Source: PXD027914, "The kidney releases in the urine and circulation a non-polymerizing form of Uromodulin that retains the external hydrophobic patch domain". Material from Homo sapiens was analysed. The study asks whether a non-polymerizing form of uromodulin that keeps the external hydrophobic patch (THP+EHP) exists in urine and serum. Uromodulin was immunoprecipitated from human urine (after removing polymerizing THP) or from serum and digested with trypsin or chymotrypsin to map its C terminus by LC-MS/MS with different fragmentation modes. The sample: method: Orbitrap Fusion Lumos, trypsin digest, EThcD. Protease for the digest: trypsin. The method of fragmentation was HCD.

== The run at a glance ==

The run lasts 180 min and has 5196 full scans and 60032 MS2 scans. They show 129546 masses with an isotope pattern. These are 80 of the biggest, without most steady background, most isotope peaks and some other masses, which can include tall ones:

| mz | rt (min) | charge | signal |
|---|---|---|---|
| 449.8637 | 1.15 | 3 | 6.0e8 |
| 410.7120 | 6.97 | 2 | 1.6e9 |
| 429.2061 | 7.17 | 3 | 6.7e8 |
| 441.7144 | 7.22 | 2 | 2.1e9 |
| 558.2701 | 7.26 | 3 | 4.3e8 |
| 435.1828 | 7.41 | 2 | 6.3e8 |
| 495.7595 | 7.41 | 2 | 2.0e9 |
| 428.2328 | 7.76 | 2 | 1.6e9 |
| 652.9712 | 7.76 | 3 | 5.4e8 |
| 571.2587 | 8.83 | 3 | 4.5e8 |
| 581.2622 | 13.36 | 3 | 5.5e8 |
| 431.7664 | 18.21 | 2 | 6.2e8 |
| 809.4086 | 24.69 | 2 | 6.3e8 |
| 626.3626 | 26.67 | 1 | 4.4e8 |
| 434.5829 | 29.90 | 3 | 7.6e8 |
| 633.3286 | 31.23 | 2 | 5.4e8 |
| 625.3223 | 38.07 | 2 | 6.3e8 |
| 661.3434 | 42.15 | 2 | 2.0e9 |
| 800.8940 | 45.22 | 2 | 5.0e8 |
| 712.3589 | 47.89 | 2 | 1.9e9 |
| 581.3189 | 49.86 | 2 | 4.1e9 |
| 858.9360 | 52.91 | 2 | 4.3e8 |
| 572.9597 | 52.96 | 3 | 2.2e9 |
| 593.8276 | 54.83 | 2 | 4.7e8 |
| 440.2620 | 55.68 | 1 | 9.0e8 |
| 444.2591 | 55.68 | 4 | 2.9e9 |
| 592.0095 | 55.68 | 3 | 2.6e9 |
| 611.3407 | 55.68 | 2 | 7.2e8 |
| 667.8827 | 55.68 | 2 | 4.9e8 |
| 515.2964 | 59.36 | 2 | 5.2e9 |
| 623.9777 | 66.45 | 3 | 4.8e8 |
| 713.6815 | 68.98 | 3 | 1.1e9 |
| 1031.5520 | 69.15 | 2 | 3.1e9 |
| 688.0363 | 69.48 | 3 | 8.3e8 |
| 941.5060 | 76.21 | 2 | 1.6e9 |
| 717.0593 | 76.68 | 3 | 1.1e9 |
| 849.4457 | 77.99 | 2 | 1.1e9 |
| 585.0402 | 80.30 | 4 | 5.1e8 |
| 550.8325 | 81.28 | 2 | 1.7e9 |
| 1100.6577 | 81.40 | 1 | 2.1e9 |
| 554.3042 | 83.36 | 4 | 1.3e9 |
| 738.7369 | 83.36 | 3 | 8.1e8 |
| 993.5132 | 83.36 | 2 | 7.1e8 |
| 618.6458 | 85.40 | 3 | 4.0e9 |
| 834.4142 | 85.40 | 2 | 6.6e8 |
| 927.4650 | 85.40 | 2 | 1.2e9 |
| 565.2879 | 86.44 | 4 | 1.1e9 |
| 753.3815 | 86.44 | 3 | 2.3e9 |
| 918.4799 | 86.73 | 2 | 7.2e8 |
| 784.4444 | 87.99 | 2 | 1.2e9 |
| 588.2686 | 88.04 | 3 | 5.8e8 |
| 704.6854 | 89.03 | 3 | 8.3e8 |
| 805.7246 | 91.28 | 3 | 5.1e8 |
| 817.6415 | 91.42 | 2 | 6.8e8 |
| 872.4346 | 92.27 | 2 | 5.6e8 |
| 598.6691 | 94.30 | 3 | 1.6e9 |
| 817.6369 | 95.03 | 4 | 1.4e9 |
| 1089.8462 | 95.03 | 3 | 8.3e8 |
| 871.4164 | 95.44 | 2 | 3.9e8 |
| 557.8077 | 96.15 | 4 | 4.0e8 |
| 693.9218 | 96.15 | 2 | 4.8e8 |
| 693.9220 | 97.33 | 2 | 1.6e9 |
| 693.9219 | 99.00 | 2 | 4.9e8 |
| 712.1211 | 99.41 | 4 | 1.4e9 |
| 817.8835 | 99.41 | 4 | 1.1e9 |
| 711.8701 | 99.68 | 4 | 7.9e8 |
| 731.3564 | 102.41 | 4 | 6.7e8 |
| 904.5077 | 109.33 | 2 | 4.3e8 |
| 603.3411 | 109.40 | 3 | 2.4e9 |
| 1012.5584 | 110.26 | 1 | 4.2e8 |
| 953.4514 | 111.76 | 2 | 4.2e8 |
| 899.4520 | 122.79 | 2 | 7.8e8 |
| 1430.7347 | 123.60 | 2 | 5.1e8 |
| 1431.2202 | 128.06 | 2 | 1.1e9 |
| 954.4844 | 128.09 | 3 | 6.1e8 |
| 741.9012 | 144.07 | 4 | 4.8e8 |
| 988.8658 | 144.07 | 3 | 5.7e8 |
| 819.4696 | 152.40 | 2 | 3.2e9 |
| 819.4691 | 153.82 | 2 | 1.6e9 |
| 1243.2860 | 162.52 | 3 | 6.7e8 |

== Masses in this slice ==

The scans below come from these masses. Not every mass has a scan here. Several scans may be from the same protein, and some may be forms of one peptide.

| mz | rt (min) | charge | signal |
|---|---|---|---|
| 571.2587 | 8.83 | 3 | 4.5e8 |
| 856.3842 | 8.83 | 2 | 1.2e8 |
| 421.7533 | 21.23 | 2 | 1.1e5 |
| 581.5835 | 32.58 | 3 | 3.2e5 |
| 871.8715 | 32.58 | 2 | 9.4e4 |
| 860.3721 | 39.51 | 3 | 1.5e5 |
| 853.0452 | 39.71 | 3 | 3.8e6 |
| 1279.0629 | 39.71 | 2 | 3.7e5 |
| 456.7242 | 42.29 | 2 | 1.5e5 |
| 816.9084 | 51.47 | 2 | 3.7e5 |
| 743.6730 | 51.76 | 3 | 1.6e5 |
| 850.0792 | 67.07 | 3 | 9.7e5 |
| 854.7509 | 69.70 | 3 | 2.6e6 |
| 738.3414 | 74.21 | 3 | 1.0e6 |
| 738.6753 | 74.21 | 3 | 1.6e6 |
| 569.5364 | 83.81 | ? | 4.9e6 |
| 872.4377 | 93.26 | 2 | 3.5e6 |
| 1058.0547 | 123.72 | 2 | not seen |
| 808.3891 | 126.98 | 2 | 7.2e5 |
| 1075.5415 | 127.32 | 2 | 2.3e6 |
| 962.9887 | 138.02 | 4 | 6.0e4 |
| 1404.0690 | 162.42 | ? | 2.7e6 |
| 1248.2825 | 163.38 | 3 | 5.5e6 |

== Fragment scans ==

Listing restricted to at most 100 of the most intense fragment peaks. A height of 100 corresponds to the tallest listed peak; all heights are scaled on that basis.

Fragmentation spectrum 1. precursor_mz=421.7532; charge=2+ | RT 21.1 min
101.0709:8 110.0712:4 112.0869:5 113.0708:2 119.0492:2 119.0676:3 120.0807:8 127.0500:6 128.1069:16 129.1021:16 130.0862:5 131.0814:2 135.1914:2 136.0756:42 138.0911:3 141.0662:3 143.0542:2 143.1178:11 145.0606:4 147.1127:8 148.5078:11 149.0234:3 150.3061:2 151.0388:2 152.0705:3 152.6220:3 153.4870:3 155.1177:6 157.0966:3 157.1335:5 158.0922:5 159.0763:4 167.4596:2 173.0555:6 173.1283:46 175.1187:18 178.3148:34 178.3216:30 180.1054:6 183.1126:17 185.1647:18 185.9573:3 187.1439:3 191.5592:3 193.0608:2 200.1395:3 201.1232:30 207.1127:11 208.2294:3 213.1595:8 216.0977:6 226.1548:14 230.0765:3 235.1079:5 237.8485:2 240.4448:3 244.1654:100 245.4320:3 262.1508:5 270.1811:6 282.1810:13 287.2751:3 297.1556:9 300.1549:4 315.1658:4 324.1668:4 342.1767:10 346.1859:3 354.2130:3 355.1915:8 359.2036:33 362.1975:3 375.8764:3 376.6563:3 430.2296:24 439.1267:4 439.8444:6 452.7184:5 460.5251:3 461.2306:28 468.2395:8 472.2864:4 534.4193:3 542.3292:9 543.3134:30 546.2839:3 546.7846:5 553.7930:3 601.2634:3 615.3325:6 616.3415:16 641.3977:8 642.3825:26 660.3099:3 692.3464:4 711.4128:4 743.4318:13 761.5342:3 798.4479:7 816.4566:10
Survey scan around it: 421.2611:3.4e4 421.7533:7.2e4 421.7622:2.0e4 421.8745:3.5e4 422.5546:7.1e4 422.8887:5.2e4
Match: VTVLGQ[Deamidated]PK (0.95)
From: Immunoglobulin lambda-1 light chain (P0DOX8) (or a close relative)
Marked peaks: 244.1654 [y2], 173.1283 [a2], 543.3134 [y5], 201.1232 [b2], 642.3825 [y6], 430.2296 [y4], 183.1126 [b2-H2O], 129.1021 [y1-H2O], 226.1548 [y2-H2O], 743.4318 [y7], 282.1810 [b3-H2O], 147.1127 [y1], 270.1811 [int VLG], 130.0862 [y1-NH3], 300.1549 [int LGQ[Deamidated]]

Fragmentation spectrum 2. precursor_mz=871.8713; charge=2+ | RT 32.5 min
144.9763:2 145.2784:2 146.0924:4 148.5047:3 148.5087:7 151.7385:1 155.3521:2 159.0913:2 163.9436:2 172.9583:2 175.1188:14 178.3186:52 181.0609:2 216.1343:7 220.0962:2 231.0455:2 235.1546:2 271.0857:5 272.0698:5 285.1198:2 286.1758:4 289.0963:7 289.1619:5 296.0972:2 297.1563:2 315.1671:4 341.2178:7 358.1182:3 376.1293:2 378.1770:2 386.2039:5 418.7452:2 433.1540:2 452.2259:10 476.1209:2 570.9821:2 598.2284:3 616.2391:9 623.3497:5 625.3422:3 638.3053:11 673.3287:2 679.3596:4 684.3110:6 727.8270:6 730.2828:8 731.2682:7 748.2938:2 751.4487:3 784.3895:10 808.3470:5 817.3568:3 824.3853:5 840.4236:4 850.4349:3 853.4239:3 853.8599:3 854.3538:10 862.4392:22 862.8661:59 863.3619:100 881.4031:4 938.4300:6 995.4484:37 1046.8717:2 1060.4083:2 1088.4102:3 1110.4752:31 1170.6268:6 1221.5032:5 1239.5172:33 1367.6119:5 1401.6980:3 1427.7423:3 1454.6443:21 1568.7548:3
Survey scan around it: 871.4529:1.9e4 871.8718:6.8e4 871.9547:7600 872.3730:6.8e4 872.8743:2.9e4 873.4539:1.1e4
Match: QC[Carbamidomethyl]SKEDGGGWWYNR (0.99)
From: Fibrinogen beta chain (FGB, P02675)
Marked peaks: 863.3619 [parent-NH3^2], 862.8661 [parent-H2O^2], 995.4484 [y8], 1239.5172 [y10], 1110.4752 [y9], 1454.6443 [y12], 175.1188 [y1], 638.3053 [y4], 452.2259 [y3], 616.2391 [b5-NH3], 730.2828 [b6-H2O], 731.2682 [b6-NH3], 216.1343 [int SK], 289.0963 [b2], 727.8270 [y12^2], 684.3110 [y11^2], 938.4300 [y7], 1367.6119 [y11], 824.3853 [y5], 289.1619 [y2], 1221.5032 [y10-H2O], 272.0698 [b2-NH3], 271.0857 [b2-H2O], 881.4031 [y6], 358.1182 [b3-H2O], 1088.4102 [b10-NH3], 159.0913 [imm. W], 748.2938 [b6], 376.1293 [b3]

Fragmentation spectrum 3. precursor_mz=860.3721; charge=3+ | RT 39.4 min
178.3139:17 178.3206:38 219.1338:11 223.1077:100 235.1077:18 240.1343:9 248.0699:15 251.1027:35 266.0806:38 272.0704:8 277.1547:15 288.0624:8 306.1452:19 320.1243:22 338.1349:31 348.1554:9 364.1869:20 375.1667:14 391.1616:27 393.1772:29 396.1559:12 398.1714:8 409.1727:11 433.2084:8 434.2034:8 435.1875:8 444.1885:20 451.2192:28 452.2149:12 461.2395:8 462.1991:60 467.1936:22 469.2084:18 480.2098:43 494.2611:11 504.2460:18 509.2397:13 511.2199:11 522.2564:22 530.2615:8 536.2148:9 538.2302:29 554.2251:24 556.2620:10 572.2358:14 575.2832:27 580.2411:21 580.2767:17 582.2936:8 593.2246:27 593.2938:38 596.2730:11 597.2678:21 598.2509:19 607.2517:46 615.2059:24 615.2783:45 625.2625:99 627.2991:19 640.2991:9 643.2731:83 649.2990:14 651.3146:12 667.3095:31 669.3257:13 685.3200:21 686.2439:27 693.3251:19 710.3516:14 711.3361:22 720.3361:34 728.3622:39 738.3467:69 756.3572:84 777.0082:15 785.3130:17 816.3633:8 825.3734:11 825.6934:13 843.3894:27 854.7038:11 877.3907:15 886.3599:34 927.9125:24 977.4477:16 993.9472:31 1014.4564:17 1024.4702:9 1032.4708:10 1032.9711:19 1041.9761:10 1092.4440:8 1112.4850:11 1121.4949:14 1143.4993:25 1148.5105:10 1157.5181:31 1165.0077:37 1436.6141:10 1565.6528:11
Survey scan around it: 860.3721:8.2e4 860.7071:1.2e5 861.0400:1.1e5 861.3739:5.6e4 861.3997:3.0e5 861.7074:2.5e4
Match: SYSC[Carbamidomethyl]QVTHEGSTVEKTVAPTEC[Carbamidomethyl]S with a sodium ion in place of a proton (+21.982 Da) (unlocalised) (0.90)
From: Immunoglobulin lambda-1 light chain (P0DOX8) (or a close relative)
Marked peaks: 223.1077 [a2], 266.0806 [y2], 1165.0077 [y21^2], 251.1027 [b2], 886.3599 [y8], 1157.5181 [b21^2], 338.1349 [b3], 686.2439 [y6], 1143.4993 [y10], 615.2059 [y5], 927.9125 [y17^2], 320.1243 [b3-H2O], 1032.9711 [y19-NH3^2], 1014.4564 [y9], 785.3130 [y7], 977.4477 [y18^2], 248.0699 [y2-H2O], 777.0082 [y21^3], 877.3907 [y16^2], 1121.4949 [y20^2], 1112.4850 [y20-H2O^2], 854.7038 [parent-NH3^3], 1565.6528 [b14], 1032.4708 [y19-H2O^2], 1148.5105 [b21-H2O^2], 1436.6141 [b13], 1092.4440 [b9]

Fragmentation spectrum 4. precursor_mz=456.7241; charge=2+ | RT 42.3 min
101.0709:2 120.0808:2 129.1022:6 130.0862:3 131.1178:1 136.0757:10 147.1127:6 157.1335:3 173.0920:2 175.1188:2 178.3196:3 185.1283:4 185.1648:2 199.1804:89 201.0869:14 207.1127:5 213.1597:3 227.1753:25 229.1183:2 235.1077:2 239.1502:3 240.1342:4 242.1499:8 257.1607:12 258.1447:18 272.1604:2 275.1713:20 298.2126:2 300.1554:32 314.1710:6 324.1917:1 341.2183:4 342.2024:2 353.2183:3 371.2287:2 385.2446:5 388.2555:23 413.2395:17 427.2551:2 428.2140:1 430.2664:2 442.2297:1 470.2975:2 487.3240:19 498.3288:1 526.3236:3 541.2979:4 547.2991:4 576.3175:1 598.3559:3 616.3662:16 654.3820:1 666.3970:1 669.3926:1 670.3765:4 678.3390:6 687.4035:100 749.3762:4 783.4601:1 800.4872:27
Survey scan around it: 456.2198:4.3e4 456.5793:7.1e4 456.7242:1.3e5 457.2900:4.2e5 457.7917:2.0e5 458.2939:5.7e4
Match: YAMSWVR (0.90)
From: Immunoglobulin heavy variable 3-23 (IGHV3-23, P01764) (or a close relative)
Marked peaks: 257.1607 [y2-NH3], 136.0757 [imm. Y], 678.3390 [y5], 207.1127 [a2], 749.3762 [y6], 547.2991 [y4], 235.1077 [b2], 175.1188 [y1]

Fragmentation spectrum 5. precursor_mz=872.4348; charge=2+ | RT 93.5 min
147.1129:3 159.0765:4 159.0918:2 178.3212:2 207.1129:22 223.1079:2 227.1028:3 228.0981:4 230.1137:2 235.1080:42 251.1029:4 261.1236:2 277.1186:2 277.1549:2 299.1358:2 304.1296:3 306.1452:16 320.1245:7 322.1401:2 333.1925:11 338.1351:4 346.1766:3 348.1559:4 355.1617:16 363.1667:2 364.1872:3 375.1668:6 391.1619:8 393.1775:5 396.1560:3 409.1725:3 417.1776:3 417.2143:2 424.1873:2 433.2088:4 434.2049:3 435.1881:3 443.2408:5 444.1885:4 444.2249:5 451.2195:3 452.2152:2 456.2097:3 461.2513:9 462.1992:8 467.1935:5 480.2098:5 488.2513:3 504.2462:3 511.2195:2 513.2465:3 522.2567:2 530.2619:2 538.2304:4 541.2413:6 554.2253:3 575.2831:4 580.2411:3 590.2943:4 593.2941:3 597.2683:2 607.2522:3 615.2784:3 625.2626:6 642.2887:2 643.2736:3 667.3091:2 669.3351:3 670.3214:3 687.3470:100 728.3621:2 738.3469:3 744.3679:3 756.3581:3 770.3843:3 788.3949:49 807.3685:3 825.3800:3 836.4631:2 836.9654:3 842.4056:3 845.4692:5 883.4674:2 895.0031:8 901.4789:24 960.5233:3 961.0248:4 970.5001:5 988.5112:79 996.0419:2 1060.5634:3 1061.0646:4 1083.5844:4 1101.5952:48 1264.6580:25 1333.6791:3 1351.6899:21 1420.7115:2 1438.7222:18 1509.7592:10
Match: YAASSYLSLTPEQWK (0.99)
From: Immunoglobulin lambda-1 light chain (P0DOX8) (or a close relative)
Marked peaks: 687.3470 [y5], 988.5112 [y8], 788.3949 [y6], 1101.5952 [y9], 235.1080 [b2], 1264.6580 [y10], 901.4789 [y7], 207.1129 [a2], 1351.6899 [y11], 1438.7222 [y12], 355.1617 [int PEQ], 306.1452 [b3], 333.1925 [y2], 1509.7592 [y13], 461.2513 [y3], 462.1992 [b5-H2O], 320.1245 [int SSY-H2O], 375.1668 [b4-H2O], 541.2413 [int PEQW], 625.2626 [b6-H2O], 444.2249 [y3-NH3], 393.1775 [b4], 443.2408 [y3-H2O], 970.5001 [y8-H2O], 480.2098 [b5], 444.1885 [int EQW], 338.1351 [int SSY], 1083.5844 [y9-H2O], 590.2943 [y4], 159.0765 [int AS], 251.1029 [int SY], 409.1725 [int ASSY], 615.2784 [a6], 738.3469 [b7-H2O], 456.2097 [int TPEQ], 825.3800 [b8-H2O], 770.3843 [y6-H2O], 147.1129 [y1], 670.3214 [y5-NH3], 643.2736 [b6], 669.3351 [y5-H2O], 346.1766 [int SYL-H2O], 451.2195 [int SSYL], 364.1872 [int SYL], 1333.6791 [y11-H2O], 227.1028 [int PE], 756.3581 [b7], 230.1137 [int AAS], 452.2152 [a5], 883.4674 [y7-H2O], 159.0918 [imm. W], 1420.7115 [y12-H2O], 223.1079 [int SY-CO], 277.1549 [int YL], 728.3621 [a7]

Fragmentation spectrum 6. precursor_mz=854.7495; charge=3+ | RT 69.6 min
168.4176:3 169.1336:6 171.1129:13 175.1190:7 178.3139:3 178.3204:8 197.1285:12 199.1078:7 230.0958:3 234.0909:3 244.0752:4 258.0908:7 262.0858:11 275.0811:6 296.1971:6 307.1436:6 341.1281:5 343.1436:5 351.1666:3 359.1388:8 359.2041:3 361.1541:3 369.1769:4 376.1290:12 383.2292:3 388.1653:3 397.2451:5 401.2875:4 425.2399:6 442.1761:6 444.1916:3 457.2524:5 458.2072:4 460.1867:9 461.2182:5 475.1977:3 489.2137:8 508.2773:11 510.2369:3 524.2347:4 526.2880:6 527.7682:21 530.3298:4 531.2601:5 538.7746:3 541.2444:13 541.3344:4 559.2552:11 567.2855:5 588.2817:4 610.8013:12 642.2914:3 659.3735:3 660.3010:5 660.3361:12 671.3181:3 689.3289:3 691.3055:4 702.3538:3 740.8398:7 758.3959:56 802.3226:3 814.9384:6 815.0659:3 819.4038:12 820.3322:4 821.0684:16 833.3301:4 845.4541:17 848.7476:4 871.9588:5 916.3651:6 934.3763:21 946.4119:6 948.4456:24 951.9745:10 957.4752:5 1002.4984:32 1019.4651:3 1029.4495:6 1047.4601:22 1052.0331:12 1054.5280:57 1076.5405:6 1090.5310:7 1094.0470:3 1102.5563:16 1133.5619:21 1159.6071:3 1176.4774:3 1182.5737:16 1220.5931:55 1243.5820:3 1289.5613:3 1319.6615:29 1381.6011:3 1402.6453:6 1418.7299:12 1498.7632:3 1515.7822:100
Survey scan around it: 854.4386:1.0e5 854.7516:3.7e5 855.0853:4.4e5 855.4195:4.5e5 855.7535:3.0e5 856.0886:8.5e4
Match: TPC[Carbamidomethyl]TVSC[Propionamide]NIPVVSGKEC[Carbamidomethyl]EEIIR (0.75) or something unlisted (0.25)
From: Fibrinogen beta chain (FGB, P02675), if the peptide is right
Marked peaks: 1515.7822 [y13], 758.3959 [y13^2], 1220.5931 [y10], 1002.4984 [y17^2], 1319.6615 [y11], 948.4456 [y7], 1047.4601 [b9], 1133.5619 [y9], 934.3763 [b8], 821.0684 [y21^3], 1102.5563 [y19^2], 1182.5737 [y20^2], 171.1129 [a2], 541.2444 [b5-H2O], 1052.0331 [y18^2], 376.1290 [int SC[Propionamide]N], 819.4038 [y6], 610.8013 [y10^2], 660.3361 [y11^2], 1418.7299 [y12], 197.1285 [int PV], 559.2552 [b5], 262.0858 [int C[Carbamidomethyl]T], 460.1867 [b4], 489.2137 [int SC[Propionamide]NI], 359.1388 [b3], 199.1078 [b2], 258.0908 [int PC[Carbamidomethyl]], 175.1190 [y1], 169.1336 [int PV-CO], 1076.5405 [y8], 442.1761 [b4-H2O], 814.9384 [y14^2], 296.1971 [int PVV], 1029.4495 [b9-H2O], 916.3651 [b8-H2O], 567.2855 [y9^2], 343.1436 [int C[Carbamidomethyl]TV-H2O], 341.1281 [b3-H2O], 871.9588 [y15^2], 531.2601 [a5], 820.3322 [b7], 401.2875 [y3], 530.3298 [y4], 848.7476 [parent-H2O^3], 458.2072 [int PC[Carbamidomethyl]TV], 244.0752 [int C[Carbamidomethyl]T-H2O], 1498.7632 [y13-NH3], 383.2292 [int PVVS], 1094.0470 [y19-NH3^2], 1243.5820 [b11], 1019.4651 [a9], 361.1541 [int C[Carbamidomethyl]TV], 475.1977 [int VSC[Propionamide]N], 802.3226 [b7-H2O], 230.0958 [int PC[Carbamidomethyl]-CO], 659.3735 [y5], 234.0909 [int C[Carbamidomethyl]T-CO], 538.7746 [y8^2]

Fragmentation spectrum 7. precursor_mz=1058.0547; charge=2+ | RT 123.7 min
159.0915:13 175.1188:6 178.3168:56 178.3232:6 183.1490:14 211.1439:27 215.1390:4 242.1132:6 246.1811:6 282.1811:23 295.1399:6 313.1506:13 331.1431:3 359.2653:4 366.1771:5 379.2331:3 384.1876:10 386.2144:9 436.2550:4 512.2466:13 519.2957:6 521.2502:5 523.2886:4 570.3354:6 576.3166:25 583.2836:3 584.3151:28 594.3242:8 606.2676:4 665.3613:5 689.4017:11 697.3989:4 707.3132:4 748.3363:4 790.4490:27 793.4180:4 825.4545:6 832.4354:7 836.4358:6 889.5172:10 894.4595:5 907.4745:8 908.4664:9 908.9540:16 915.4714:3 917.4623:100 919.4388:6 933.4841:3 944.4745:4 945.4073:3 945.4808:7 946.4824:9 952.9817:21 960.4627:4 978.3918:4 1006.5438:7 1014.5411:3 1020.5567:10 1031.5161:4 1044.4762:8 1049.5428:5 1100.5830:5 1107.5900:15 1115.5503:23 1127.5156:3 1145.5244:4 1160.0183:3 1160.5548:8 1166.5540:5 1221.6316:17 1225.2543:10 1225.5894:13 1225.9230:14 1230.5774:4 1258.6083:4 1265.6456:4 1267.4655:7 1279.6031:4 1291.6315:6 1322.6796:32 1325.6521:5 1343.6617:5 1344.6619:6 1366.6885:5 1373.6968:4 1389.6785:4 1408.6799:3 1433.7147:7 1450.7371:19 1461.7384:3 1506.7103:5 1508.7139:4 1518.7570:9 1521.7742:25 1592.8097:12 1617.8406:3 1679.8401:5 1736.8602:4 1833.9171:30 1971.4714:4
Match: PLAPGSAAQTNSMVTLGC[Carbamidomethyl]LVK (0.99)
Marked peaks: 917.4623 [y18^2], 1322.6796 [y12], 1833.9171 [y18], 211.1439 [b2], 790.4490 [y7], 576.3166 [y5], 1521.7742 [y14], 282.1811 [b3], 952.9817 [y19^2], 1450.7371 [y13], 1221.6316 [y11], 908.9540 [y18-NH3^2], 1107.5900 [y10], 183.1490 [a2], 313.1506 [int APGS], 512.2466 [int PGSAAQ], 1592.8097 [y15], 689.4017 [y6], 889.5172 [y8], 1020.5567 [y9], 384.1876 [int PGSAA], 594.3242 [b7], 1433.7147 [y13-NH3], 246.1811 [y2], 242.1132 [int PGS], 519.2957 [y4], 1325.6521 [b14], 1679.8401 [y16], 1049.5428 [parent-NH3^2], 665.3613 [b8], 894.4595 [b10], 1736.8602 [y17], 523.2886 [b6], 215.1390 [int TL], 793.4180 [b9], 944.4745 [y19-NH3^2], 359.2653 [y3], 436.2550 [b5], 1408.6799 [b15-H2O], 379.2331 [b4], 331.1431 [int LGC[Carbamidomethyl]]

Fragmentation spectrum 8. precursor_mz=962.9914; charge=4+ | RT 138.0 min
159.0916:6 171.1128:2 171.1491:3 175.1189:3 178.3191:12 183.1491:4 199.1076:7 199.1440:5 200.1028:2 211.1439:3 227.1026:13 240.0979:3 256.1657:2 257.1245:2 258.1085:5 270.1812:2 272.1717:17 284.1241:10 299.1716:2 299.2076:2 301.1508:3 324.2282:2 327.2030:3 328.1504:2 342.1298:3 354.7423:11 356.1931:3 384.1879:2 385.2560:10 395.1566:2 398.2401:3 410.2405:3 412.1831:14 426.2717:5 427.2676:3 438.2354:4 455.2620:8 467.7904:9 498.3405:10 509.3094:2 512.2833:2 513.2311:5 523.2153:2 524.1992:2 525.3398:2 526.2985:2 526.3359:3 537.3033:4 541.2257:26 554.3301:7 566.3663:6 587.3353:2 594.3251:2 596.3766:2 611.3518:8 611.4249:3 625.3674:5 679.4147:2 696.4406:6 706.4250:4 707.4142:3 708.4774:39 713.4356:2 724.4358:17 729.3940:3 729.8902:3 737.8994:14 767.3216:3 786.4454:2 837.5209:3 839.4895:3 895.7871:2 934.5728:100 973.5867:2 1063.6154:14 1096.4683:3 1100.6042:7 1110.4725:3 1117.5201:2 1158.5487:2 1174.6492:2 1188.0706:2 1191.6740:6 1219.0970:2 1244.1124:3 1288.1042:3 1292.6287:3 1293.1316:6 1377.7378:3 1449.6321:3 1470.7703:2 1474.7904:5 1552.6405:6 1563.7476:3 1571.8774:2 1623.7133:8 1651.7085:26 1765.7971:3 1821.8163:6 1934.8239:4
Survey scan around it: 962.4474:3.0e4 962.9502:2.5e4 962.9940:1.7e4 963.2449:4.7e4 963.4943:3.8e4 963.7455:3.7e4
Match: VVAQGVGIPEDSIFTMADRGECVPGEQEPEPILIPR (0.99)
From: Protein AMBP (AMBP, P02760)
Marked peaks: 934.5728 [y8], 708.4774 [y6], 541.2257 [int PGEQE], 724.4358 [b8], 272.1717 [y2], 737.8994 [y13^2], 1063.6154 [y9], 412.1831 [int PGEQ], 227.1026 [int PE], 354.7423 [y6^2], 498.3405 [y4], 284.1241 [int PGE], 385.2560 [y3], 467.7904 [y8^2], 455.2620 [b5], 611.3518 [b7], 199.1076 [int PE-CO], 554.3301 [b6], 696.4406 [a8], 1293.1316 [y23^2 iso1], 1191.6740 [y10], 199.1440 [b2], 1474.7904 [y13], 258.1085 [int EQ], 438.2354 [b5-NH3], 183.1491 [int IP-CO], 537.3033 [b6-NH3], 706.4250 [b8-H2O], 171.1491 [a2], 356.1931 [int VAQG], 342.1298 [int PED], 1377.7378 [y12], 1292.6287 [y23^2], 175.1189 [y1], 837.5209 [y7], 707.4142 [b8-NH3], 427.2676 [a5], 611.4249 [y5], 240.0979 [int EQ-H2O], 327.2030 [int GVGI], 526.3359 [a6], 211.1439 [int IP], 398.2401 [b4], 324.2282 [int PIL], 299.1716 [int VAQ], 1188.0706 [b23^2], 1219.0970 [y22^2], 200.1028 [int AQ], 1174.6492 [y10-NH3], 270.1812 [b3], 171.1128 [int VA], 594.3251 [b7-NH3], 257.1245 [int AQG], 587.3353 [y10-H2O^2]

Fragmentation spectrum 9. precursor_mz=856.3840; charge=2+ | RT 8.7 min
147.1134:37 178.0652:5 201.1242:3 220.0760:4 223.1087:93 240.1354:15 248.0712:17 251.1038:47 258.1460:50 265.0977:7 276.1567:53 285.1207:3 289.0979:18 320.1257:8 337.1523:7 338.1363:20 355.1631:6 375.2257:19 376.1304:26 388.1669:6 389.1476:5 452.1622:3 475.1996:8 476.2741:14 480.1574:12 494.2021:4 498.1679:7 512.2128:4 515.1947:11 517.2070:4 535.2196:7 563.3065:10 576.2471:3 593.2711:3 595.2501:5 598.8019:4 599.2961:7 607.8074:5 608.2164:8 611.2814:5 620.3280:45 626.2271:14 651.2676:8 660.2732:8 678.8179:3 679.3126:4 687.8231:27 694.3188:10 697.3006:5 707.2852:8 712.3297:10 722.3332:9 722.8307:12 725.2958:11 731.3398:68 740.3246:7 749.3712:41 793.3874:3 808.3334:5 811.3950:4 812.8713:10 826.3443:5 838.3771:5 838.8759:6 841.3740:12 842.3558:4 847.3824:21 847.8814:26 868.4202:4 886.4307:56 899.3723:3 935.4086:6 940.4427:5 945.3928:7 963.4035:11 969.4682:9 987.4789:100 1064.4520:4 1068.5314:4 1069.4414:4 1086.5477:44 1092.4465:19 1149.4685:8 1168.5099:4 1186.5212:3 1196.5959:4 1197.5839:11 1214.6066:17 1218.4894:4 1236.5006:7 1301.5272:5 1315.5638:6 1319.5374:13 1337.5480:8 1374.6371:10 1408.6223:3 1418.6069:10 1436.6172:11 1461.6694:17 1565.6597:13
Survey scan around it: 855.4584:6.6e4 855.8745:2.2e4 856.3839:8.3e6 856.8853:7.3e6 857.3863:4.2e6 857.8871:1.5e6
Against scan 3, this peptide measures about 867.34 Da lighter. Recurring here: scan 3's b2, b3, b9, b13 and b14. Moved by the same mass, divided by the ion's charge: that scan's y9 to 147.1134 (y1 here), y10 to 276.1567 (y2 here), y20^2 to 687.8231 (y12^2 here), y21^2 to 731.3398 (y13^2 here).
Match: SYSC[Carbamidomethyl]QVTHEGSTVEK (0.99)
From: Immunoglobulin lambda-1 light chain (P0DOX8) (or a close relative)
Marked peaks: 987.4789 [y9], 223.1087 [a2], 731.3398 [y13^2], 886.4307 [y8], 276.1567 [y2], 258.1460 [y2-H2O], 251.1038 [b2], 620.3280 [y6], 1086.5477 [y10], 749.3712 [y7], 147.1134 [y1], 687.8231 [y12^2], 847.8814 [parent-NH3^2], 376.1304 [int SC[Carbamidomethyl]Q], 847.3824 [parent-H2O^2], 338.1363 [b3], 375.2257 [y3], 1092.4465 [b9], 289.0979 [int C[Carbamidomethyl]Q], 1461.6694 [y13], 248.0712 [int SC[Carbamidomethyl]], 1214.6066 [y11], 626.2271 [b5], 476.2741 [y4], 1319.5374 [b12-H2O], 1565.6597 [b14], 480.1574 [b4-H2O], 722.8307 [y13-NH3^2], 725.2958 [b6], 1197.5839 [y11-NH3], 963.4035 [b8], 1436.6172 [b13], 1418.6069 [b13-H2O], 812.8713 [y14^2], 1374.6371 [y12], 563.3065 [y5], 722.3332 [y13-H2O^2], 969.4682 [y9-H2O], 475.1996 [int SC[Carbamidomethyl]QV], 1337.5480 [b12], 608.2164 [b5-H2O], 707.2852 [b6-H2O], 1149.4685 [b10], 320.1257 [b3-H2O], 660.2732 [b12-H2O^2], 1236.5006 [b11], 498.1679 [b4], 945.3928 [b8-H2O], 599.2961 [y11-NH3^2], 935.4086 [a8], 388.1669 [int C[Carbamidomethyl]QV], 808.3334 [b7-H2O], 607.8074 [y11^2], 826.3443 [b7], 697.3006 [a6], 868.4202 [y8-H2O], 1218.4894 [b11-H2O], 1196.5959 [y11-H2O], 220.0760 [int SC[Carbamidomethyl]-CO], 1068.5314 [y10-H2O], 1064.4520 [a9], 598.8019 [y11-H2O^2], 679.3126 [y12-NH3^2], 678.8179 [y12-H2O^2], 201.1242 [int VT], 1408.6223 [a13]

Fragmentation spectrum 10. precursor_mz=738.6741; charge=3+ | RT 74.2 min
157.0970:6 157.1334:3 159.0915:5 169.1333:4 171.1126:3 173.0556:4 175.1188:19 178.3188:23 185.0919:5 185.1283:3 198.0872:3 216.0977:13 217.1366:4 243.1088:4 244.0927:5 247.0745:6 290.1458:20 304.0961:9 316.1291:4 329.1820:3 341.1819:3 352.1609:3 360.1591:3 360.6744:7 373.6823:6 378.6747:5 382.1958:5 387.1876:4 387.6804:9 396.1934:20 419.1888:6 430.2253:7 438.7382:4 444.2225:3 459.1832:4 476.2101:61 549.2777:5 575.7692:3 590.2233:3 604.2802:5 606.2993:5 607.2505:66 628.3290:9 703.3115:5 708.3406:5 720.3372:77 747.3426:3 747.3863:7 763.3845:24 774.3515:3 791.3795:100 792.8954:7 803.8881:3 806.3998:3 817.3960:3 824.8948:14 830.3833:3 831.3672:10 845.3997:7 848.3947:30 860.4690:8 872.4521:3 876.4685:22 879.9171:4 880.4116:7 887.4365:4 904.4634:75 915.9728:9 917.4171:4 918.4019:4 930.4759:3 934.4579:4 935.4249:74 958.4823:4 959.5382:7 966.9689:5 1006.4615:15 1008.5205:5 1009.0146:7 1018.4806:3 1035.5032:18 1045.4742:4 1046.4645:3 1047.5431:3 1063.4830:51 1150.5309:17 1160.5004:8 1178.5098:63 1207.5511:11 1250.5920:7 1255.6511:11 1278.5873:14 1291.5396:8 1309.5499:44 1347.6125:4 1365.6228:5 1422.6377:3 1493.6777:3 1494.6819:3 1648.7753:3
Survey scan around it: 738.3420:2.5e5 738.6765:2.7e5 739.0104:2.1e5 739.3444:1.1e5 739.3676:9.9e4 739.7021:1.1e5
Match: YRGTAGNALMDGASQLMGEN[Deamidated]R with an M+1 precursor (0.90)
From: Fibrinogen beta chain (FGB, P02675)
Marked peaks: 791.3795 [b8], 720.3372 [b7], 904.4634 [b9], 935.4249 [y8], 607.2505 [y5], 1178.5098 [y11], 476.2101 [y4], 1063.4830 [y10], 1309.5499 [y12], 848.3947 [y7], 763.3845 [a8], 876.4685 [a9], 396.1934 [b8^2], 290.1458 [y2], 175.1188 [y1], 1035.5032 [b10], 1150.5309 [b11], 1006.4615 [y9], 1278.5873 [b13], 216.0977 [int SQ], 1207.5511 [b12], 831.3672 [y7-NH3], 387.6804 [b8-NH3^2], 304.0961 [int MDG], 1160.5004 [y11-H2O], 1291.5396 [y12-H2O], 1250.5920 [a13], 360.6744 [b7^2], 247.0745 [int MD], 419.1888 [y3], 703.3115 [b7-NH3], 244.0927 [int DGA], 549.2777 [b5], 1365.6228 [b14], 604.2802 [b12^2], 606.2993 [b6], 459.1832 [y4-NH3], 918.4019 [y8-NH3], 1045.4742 [y10-H2O], 1347.6125 [b14-H2O], 917.4171 [y8-H2O], 243.1088 [int AGN], 173.0556 [int DG], 887.4365 [b9-NH3], 387.1876 [b8-H2O^2], 360.1591 [int LMD], 590.2233 [y5-NH3], 1494.6819 [b15 iso1], 1493.6777 [b15], 185.1283 [int AL], 444.2225 [b9-NH3^2], 747.3426 [b15^2], 157.1334 [int AL-CO], 774.3515 [b8-NH3], 329.1820 [int SQL], 575.7692 [b11^2], 1422.6377 [y13], 1046.4645 [y10-NH3], 803.8881 [b16^2], 1018.4806 [b10-NH3], 352.1609 [b7-NH3^2], 198.0872 [int SQ-H2O], 830.3833 [y7-H2O]

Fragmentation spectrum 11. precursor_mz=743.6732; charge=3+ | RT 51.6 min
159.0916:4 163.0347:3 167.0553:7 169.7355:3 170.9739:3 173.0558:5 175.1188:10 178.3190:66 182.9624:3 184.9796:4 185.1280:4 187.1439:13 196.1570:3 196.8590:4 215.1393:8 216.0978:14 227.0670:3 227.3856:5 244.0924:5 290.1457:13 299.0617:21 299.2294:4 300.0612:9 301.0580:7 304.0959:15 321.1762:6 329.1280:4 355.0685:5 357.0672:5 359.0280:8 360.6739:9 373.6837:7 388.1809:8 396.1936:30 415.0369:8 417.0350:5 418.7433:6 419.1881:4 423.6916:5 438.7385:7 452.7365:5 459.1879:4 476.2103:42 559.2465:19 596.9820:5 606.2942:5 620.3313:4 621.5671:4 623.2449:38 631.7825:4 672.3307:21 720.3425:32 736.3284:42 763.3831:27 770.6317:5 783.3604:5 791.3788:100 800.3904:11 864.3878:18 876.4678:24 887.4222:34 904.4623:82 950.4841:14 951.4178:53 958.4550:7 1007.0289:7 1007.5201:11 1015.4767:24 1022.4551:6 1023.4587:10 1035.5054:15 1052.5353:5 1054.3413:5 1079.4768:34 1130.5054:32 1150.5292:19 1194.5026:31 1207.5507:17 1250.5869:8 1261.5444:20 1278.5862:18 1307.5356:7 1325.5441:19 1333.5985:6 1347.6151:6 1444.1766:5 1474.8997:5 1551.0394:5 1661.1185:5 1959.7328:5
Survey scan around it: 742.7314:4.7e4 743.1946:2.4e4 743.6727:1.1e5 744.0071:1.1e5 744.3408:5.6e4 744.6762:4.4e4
Match: YRGTAGNALMDGASQLM[Oxidation]GEN[Deamidated]R (0.99)
From: Fibrinogen beta chain (FGB, P02675)
Marked peaks: 791.3788 [b8], 904.4623 [b9], 951.4178 [y8], 476.2103 [y4], 736.3284 [y6], 623.2449 [y5], 887.4222 [y8-CH4SO], 1079.4768 [y10], 1130.5054 [y11-CH4SO], 720.3425 [b7], 1194.5026 [y11], 396.1936 [b8^2], 763.3831 [a8], 1015.4767 [y10-CH4SO], 876.4678 [a9], 672.3307 [y6-CH4SO], 1261.5444 [y12-CH4SO], 1150.5292 [b11], 559.2465 [y5-CH4SO], 1325.5441 [y12], 1278.5862 [b13], 864.3878 [y7], 1207.5507 [b12], 304.0959 [int MDG], 1035.5054 [b10], 216.0978 [int SQ], 290.1457 [y2], 800.3904 [y7-CH4SO], 175.1188 [y1], 360.6739 [b7^2], 1250.5869 [a13], 958.4550 [y9-CH4SO], 1307.5356 [y12-H2O], 1022.4551 [y9], 1347.6151 [b14-H2O], 452.7365 [b9^2], 423.6916 [y7-H2O^2], 244.0924 [int DGA], 173.0558 [int DG], 606.2942 [b6], 419.1881 [y3], 185.1280 [int AL], 459.1879 [y4-NH3]

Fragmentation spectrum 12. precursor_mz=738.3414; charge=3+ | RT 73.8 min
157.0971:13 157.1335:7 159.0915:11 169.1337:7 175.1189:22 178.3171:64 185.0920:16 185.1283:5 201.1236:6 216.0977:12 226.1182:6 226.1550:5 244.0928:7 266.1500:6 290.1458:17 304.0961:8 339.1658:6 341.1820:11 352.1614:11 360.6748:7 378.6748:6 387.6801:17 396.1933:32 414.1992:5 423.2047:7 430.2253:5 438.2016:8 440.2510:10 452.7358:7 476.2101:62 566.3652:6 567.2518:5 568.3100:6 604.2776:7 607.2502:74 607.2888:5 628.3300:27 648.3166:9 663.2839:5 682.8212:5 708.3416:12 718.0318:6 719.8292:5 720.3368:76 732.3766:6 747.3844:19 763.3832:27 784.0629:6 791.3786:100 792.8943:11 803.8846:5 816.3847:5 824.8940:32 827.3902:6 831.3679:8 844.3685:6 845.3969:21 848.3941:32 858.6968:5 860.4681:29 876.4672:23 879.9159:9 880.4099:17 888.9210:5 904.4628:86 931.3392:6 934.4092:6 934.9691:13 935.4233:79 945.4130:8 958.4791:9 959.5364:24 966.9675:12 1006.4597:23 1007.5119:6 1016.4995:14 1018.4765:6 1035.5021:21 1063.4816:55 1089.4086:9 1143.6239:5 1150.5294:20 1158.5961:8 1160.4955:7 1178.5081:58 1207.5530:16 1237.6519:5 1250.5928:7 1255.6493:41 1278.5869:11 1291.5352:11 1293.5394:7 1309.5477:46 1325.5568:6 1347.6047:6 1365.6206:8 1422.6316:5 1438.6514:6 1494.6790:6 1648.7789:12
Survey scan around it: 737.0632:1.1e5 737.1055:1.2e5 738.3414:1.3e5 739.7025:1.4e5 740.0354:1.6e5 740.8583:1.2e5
Relative to scan 11, the neutral mass is about 16.00 Da lighter. Shared peaks include that scan's b9^2, b10, b11, b12, b13, y1, y2 and y4. Moved by the same mass: that scan's y5 to 607.2502, y7 to 848.3941, y8 to 935.4233, y9 to 1006.4597, y10 to 1063.4816.
Match: YRGTAGNALMDGASQLMGEN[Deamidated]R (0.99)
From: Fibrinogen beta chain (FGB, P02675)
Marked peaks: 791.3786 [b8], 904.4628 [b9], 935.4233 [y8], 720.3368 [b7], 607.2502 [y5], 476.2101 [y4], 1178.5081 [y11], 1063.4816 [y10], 1309.5477 [y12], 396.1933 [b8^2], 848.3941 [y7], 763.3832 [a8], 876.4672 [a9], 1006.4597 [y9], 175.1189 [y1], 1035.5021 [b10], 1150.5294 [b11], 387.6801 [b8-NH3^2], 290.1458 [y2], 1207.5530 [b12], 216.0977 [int SQ], 1278.5869 [b13], 1291.5352 [y12-H2O], 352.1614 [b7-NH3^2], 831.3679 [y7-NH3], 1365.6206 [b14], 304.0961 [int MDG], 360.6748 [b7^2], 244.0928 [int DGA], 452.7358 [b9^2], 1250.5928 [a13], 157.1335 [int AL-CO], 1160.4955 [y11-H2O], 604.2776 [b12^2], 1007.5119 [a10], 1018.4765 [b10-NH3], 1347.6047 [b14-H2O], 1422.6316 [y13], 567.2518 [b11-NH3^2], 185.1283 [int AL], 803.8846 [b16^2]

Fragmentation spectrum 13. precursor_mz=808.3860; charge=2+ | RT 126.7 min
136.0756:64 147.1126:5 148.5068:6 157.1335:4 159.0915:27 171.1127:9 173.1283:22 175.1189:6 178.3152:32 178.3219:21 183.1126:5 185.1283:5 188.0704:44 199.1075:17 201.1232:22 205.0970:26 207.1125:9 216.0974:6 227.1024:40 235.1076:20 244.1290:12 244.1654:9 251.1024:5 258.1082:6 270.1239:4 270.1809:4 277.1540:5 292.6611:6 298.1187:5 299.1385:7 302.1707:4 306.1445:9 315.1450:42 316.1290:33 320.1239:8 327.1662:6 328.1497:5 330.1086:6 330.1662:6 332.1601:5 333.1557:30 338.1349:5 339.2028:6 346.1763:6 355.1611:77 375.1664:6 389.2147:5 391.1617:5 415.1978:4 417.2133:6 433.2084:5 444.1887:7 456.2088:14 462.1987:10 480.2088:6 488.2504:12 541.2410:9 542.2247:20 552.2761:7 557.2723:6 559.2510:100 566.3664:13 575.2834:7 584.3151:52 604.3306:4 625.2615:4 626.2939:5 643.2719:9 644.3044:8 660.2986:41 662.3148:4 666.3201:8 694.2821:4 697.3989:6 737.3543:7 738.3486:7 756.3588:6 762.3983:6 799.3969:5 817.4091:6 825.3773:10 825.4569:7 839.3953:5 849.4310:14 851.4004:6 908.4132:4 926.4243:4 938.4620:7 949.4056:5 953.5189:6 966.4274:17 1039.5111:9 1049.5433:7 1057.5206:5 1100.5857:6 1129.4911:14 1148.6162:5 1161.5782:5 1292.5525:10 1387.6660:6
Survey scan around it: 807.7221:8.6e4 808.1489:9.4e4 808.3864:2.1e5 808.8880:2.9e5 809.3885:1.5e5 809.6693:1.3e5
Against scan 5, the neutral mass is about 128.10 Da lighter. The peaks in common include that scan's b2, b3, b5, b6 and b7. Shifted by that mass: that scan's y2 to 205.0970 (y1 here), y3 to 333.1557 (y2 here), y4 to 462.1987 (y3 here), y5 to 559.2510 (y4 here), y6 to 660.2986 (y5 here).
Match: YAASSYLSLTPEQW (0.99)
From: Immunoglobulin lambda-1 light chain (P0DOX8) (or a close relative)
Marked peaks: 559.2510 [y4], 355.1611 [int PEQ], 136.0756 [imm. Y], 315.1450 [y2-H2O], 660.2986 [y5], 316.1290 [y2-NH3], 333.1557 [y2], 159.0915 [imm. W], 205.0970 [y1], 235.1076 [b2], 542.2247 [y4-NH3], 456.2088 [int TPEQ], 462.1987 [y3], 825.3773 [b8-H2O], 306.1445 [b3], 207.1125 [a2], 643.2719 [b6], 1039.5111 [b10-H2O], 541.2410 [y4-H2O], 320.1239 [int SSY-H2O], 738.3486 [b7-H2O], 444.1887 [y3-H2O], 938.4620 [b9-H2O], 756.3588 [b7], 375.1664 [b4-H2O], 480.2088 [b5], 1057.5206 [b10], 338.1349 [int SSY], 328.1497 [int TPE], 625.2615 [b6-H2O], 302.1707 [int SLT]

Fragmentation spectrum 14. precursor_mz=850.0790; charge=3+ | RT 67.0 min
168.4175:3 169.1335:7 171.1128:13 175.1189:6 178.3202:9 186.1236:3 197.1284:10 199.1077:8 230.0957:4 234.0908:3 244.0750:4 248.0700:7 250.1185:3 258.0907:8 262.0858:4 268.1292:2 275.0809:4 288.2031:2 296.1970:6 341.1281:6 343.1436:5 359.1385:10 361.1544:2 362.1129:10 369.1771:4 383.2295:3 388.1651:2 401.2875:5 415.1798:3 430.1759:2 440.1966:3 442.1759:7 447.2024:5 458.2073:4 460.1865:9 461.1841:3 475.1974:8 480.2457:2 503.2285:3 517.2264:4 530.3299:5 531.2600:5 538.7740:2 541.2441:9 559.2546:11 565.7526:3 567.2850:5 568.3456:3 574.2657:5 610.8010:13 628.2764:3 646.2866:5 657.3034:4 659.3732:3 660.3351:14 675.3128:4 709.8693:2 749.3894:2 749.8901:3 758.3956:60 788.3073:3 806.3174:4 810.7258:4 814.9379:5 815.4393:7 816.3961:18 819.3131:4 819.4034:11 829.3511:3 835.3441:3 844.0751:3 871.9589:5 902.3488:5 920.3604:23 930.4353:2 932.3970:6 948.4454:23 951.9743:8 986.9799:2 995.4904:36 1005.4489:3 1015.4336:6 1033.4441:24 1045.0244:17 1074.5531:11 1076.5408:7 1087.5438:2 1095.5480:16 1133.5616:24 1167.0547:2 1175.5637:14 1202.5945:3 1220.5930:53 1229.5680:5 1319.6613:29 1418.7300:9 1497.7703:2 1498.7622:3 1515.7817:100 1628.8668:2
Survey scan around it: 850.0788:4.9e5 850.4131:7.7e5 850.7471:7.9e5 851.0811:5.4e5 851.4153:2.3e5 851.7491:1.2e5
Match: TPC[Carbamidomethyl]TVSC[Carbamidomethyl]NIPVVSGKEC[Carbamidomethyl]EEIIR (0.98)
From: Fibrinogen beta chain (FGB, P02675)
Marked peaks: 1515.7817 [y13], 758.3956 [y13^2], 1220.5930 [y10], 995.4904 [y17^2], 1319.6613 [y11], 1133.5616 [y9], 1033.4441 [b9], 948.4454 [y7], 920.3604 [b8], 816.3961 [y21^3], 1045.0244 [y18^2], 1095.5480 [y19^2], 660.3351 [y11^2], 1175.5637 [y20^2], 610.8010 [y10^2], 171.1128 [a2], 819.4034 [y6], 559.2546 [b5], 362.1129 [int SC[Carbamidomethyl]N], 197.1284 [int PV], 359.1385 [b3], 541.2441 [b5-H2O], 460.1865 [b4], 1418.7300 [y12], 475.1974 [int SC[Carbamidomethyl]NI], 258.0907 [int PC[Carbamidomethyl]], 951.9743 [y16^2], 199.1077 [b2], 442.1759 [b4-H2O], 169.1335 [int PV-CO], 1076.5408 [y8], 248.0700 [int SC[Carbamidomethyl]], 815.4393 [y14^2 iso1], 341.1281 [b3-H2O], 175.1189 [y1], 1015.4336 [b9-H2O], 296.1970 [int PVV], 902.3488 [b8-H2O], 814.9379 [y14^2], 531.2600 [a5], 567.2850 [y9^2], 871.9589 [y15^2], 401.2875 [y3], 646.2866 [b6], 530.3299 [y4], 343.1436 [int C[Carbamidomethyl]TV-H2O], 1229.5680 [b11], 458.2073 [int PC[Carbamidomethyl]TV], 275.0809 [int C[Carbamidomethyl]N], 262.0858 [int C[Carbamidomethyl]T], 230.0957 [int PC[Carbamidomethyl]-CO], 806.3174 [b7], 244.0750 [int C[Carbamidomethyl]T-H2O], 1005.4489 [a9], 844.0751 [parent-H2O^3], 461.1841 [int VSC[Carbamidomethyl]N], 568.3456 [int PVVSGK], 659.3732 [y5], 234.0908 [int C[Carbamidomethyl]T-CO], 1498.7622 [y13-NH3], 749.8901 [y13-H2O^2 iso1], 383.2295 [int PVVS], 186.1236 [int GK], 628.2764 [b6-H2O], 788.3073 [b7-H2O], 1202.5945 [y10-H2O], 1167.0547 [y20-NH3^2], 288.2031 [y2], 709.8693 [y12^2], 388.1651 [int C[Carbamidomethyl]NI], 930.4353 [y7-H2O], 986.9799 [y17-NH3^2], 1628.8668 [y14], 749.3894 [y13-H2O^2], 538.7740 [y8^2], 361.1544 [int C[Carbamidomethyl]TV], 1497.7703 [y13-H2O]

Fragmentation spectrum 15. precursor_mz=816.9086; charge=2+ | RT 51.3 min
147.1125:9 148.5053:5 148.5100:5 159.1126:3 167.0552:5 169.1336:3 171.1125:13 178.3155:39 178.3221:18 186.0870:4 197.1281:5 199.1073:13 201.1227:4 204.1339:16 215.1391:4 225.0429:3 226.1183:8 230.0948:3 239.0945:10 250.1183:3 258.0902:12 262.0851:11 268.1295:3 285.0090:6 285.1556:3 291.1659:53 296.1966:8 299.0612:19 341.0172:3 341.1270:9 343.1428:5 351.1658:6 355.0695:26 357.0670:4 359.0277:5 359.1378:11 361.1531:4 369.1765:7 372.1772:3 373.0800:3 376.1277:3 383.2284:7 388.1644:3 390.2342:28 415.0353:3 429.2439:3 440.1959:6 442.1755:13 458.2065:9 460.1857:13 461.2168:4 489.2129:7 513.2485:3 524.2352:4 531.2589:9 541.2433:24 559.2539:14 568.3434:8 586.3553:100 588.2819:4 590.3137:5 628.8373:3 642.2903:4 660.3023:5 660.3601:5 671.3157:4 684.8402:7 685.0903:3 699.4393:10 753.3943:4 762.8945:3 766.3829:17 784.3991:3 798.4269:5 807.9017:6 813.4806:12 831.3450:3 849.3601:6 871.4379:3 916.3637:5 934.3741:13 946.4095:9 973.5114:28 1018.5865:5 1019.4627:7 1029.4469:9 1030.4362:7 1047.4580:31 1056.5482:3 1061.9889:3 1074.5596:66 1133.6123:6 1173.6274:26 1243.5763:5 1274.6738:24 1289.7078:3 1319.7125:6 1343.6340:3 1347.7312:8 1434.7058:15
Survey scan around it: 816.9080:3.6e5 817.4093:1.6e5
Relative to scan 14, the neutral mass is about 915.41 Da lighter. Recurring here: scan 14's b2, b3, b4 and b5.
Match: TPC[Carbamidomethyl]TVSC[Propionamide]NIPVVSGK (0.75) or something unlisted (0.25)
From: Fibrinogen beta chain (FGB, P02675), if the peptide is right
Marked peaks: 586.3553 [y6], 1074.5596 [y10], 291.1659 [y3], 1047.4580 [b9], 390.2342 [y4], 1173.6274 [y11], 541.2433 [b5-H2O], 1274.6738 [y12], 766.3829 [y14^2], 204.1339 [y2], 1434.7058 [y13], 559.2539 [b5], 199.1073 [b2], 442.1755 [b4-H2O], 171.1125 [a2], 460.1857 [b4], 934.3741 [b8], 258.0902 [int PC[Carbamidomethyl]], 813.4806 [y8], 262.0851 [int C[Carbamidomethyl]T], 359.1378 [b3], 699.4393 [y7], 531.2589 [a5], 341.1270 [b3-H2O], 147.1125 [y1], 1029.4469 [b9-H2O], 458.2065 [int PC[Carbamidomethyl]TV], 296.1966 [int PVV], 568.3434 [y6-H2O], 1019.4627 [a9], 383.2284 [int PVVS], 489.2129 [int SC[Propionamide]NI], 1030.4362 [b9-NH3], 807.9017 [parent-H2O^2], 916.3637 [b8-H2O], 343.1428 [int C[Carbamidomethyl]TV-H2O], 197.1281 [int PV], 1243.5763 [b11], 201.1227 [int TV], 361.1531 [int C[Carbamidomethyl]TV], 1056.5482 [y10-H2O], 169.1336 [int PV-CO], 376.1277 [int SC[Propionamide]N], 628.8373 [y12-H2O^2], 230.0948 [int PC[Carbamidomethyl]-CO]

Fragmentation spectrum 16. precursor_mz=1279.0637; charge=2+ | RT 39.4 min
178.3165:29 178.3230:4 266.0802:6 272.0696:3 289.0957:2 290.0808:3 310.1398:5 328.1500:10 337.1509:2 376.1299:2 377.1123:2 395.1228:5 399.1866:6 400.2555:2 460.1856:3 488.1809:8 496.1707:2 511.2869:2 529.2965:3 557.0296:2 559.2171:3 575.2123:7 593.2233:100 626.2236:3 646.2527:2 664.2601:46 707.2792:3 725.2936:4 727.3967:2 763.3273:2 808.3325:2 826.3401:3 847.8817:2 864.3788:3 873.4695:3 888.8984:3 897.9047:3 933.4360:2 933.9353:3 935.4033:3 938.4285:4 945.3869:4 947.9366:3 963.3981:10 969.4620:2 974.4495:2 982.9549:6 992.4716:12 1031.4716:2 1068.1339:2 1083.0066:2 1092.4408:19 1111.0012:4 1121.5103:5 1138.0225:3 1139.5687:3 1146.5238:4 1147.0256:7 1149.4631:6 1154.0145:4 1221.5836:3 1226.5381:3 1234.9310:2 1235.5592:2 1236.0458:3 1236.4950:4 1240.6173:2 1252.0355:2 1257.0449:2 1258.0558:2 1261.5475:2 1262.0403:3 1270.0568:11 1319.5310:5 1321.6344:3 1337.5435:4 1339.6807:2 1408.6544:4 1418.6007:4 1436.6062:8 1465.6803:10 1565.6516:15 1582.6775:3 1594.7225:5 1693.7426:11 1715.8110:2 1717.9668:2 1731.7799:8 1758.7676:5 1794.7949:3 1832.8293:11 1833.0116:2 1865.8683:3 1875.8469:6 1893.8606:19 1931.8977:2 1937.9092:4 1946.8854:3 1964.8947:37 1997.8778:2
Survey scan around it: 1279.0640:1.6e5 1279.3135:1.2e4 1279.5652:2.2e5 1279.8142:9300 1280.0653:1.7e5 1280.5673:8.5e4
Compared with scan 3, this peptide measures about 21.98 Da lighter. The peaks in common include scan 3's b9, b13, b14 and y2. Shifted by that mass, divided by the ion's charge: scan 3's b21^2 to 1146.5238, y5 to 593.2233, y6 to 664.2601, y7 to 763.3273, y8 to 864.3788.
Match: SYSC[Carbamidomethyl]QVTHEGSTVEKTVAPTEC[Carbamidomethyl]S (0.99)
From: Immunoglobulin lambda-1 light chain (P0DOX8) (or a close relative)
Marked peaks: 593.2233 [y5], 664.2601 [y6], 1964.8947 [b18], 1893.8606 [b17], 1092.4408 [b9], 1565.6516 [b14], 992.4716 [y9], 1832.8293 [y17], 1270.0568 [parent-H2O^2], 1693.7426 [b15], 1465.6803 [y14], 328.1500 [int PTE], 963.3981 [b8], 1436.6062 [b13], 488.1809 [int PTEC[Carbamidomethyl]], 1731.7799 [y16], 575.2123 [y5-H2O], 1147.0256 [b21^2 iso1], 1149.4631 [b10], 266.0802 [y2], 399.1866 [int APTE], 1875.8469 [b17-H2O], 982.9549 [b18^2], 1121.5103 [y10], 310.1398 [a3], 395.1228 [y3], 1319.5310 [b12-H2O], 1594.7225 [y15], 1146.5238 [b21^2], 1236.4950 [b11], 1154.0145 [y21^2], 725.2936 [b6], 1418.6007 [b13-H2O], 1337.5435 [b12], 945.3869 [b8-H2O], 1408.6544 [y13], 938.4285 [b17-H2O^2], 707.2792 [b6-H2O], 1226.5381 [b22^2], 935.4033 [a8], 864.3788 [y8], 888.8984 [b16-H2O^2], 1946.8854 [b18-H2O], 290.0808 [int EC[Carbamidomethyl]], 626.2236 [b5], 272.0696 [int EC[Carbamidomethyl]-H2O], 1321.6344 [y12], 826.3401 [b7], 897.9047 [b16^2], 1865.8683 [a17], 1794.7949 [b16], 496.1707 [y4], 400.2555 [int KTVA], 808.3325 [b7-H2O], 377.1123 [y3-H2O], 1031.4716 [b19^2], 376.1299 [int SC[Carbamidomethyl]Q], 646.2527 [y6-H2O], 289.0957 [int C[Carbamidomethyl]Q], 1931.8977 [y18], 763.3273 [y7]

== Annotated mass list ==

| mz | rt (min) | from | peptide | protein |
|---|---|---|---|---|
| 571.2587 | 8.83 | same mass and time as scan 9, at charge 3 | SYSC[Carbamidomethyl]QVTHEGSTVEK | Immunoglobulin lambda-1 light chain (P0DOX8) (or a close relative) |
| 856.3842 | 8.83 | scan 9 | SYSC[Carbamidomethyl]QVTHEGSTVEK | Immunoglobulin lambda-1 light chain (P0DOX8) (or a close relative) |
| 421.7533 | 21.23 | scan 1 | VTVLGQ[Deamidated]PK | Immunoglobulin lambda-1 light chain (P0DOX8) (or a close relative) |
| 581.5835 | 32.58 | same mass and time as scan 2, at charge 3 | QC[Carbamidomethyl]SKEDGGGWWYNR | FGB |
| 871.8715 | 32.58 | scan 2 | QC[Carbamidomethyl]SKEDGGGWWYNR | FGB |
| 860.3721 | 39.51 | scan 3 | SYSC[Carbamidomethyl]QVTHEGSTVEKTVAPTEC[Carbamidomethyl]S and a sodium ion in place of a proton (+21.982 Da), position not fixed by the fragments | Immunoglobulin lambda-1 light chain (P0DOX8) (or a close relative) |
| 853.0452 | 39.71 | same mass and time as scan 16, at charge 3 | SYSC[Carbamidomethyl]QVTHEGSTVEKTVAPTEC[Carbamidomethyl]S | Immunoglobulin lambda-1 light chain (P0DOX8) (or a close relative) |
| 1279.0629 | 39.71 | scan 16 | SYSC[Carbamidomethyl]QVTHEGSTVEKTVAPTEC[Carbamidomethyl]S | Immunoglobulin lambda-1 light chain (P0DOX8) (or a close relative) |
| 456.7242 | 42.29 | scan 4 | YAMSWVR | IGHV3-23 (or a close relative) |
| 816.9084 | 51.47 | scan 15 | TPC[Carbamidomethyl]TVSC[Propionamide]NIPVVSGK (uncertain) | FGB, if the peptide is right |
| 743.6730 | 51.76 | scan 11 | YRGTAGNALMDGASQLM[Oxidation]GEN[Deamidated]R | FGB |
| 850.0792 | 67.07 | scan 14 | TPC[Carbamidomethyl]TVSC[Carbamidomethyl]NIPVVSGKEC[Carbamidomethyl]EEIIR | FGB |
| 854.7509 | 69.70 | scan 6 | TPC[Carbamidomethyl]TVSC[Propionamide]NIPVVSGKEC[Carbamidomethyl]EEIIR (uncertain) | FGB, if the peptide is right |
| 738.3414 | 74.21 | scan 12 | YRGTAGNALMDGASQLMGEN[Deamidated]R | FGB |
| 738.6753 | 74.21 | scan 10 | YRGTAGNALMDGASQLMGEN[Deamidated]R with an M+1 precursor | FGB |
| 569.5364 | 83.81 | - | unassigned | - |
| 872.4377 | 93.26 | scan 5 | YAASSYLSLTPEQWK | Immunoglobulin lambda-1 light chain (P0DOX8) (or a close relative) |
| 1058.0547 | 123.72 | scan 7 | PLAPGSAAQTNSMVTLGC[Carbamidomethyl]LVK | - |
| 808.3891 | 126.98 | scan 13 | YAASSYLSLTPEQW | Immunoglobulin lambda-1 light chain (P0DOX8) (or a close relative) |
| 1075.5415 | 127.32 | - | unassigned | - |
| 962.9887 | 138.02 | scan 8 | VVAQGVGIPEDSIFTMADRGECVPGEQEPEPILIPR | AMBP |
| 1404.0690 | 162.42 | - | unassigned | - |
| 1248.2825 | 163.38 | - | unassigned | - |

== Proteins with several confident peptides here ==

- Scans 1, 3, 5, 9, 13 and 16: 5 peptides of Immunoglobulin lambda-1 light chain (P0DOX8). These scans cover residues 107-114, 176-190 and 194-216 of its 216 residues. Each could also come from a close relative.
- Scans 2, 10, 11, 12 and 14: 3 peptides of Fibrinogen beta chain (FGB, P02675). These scans cover residues 225-246, 375-395 and 423-436 of its 491 residues. Scans 6 and 15 may belong here too.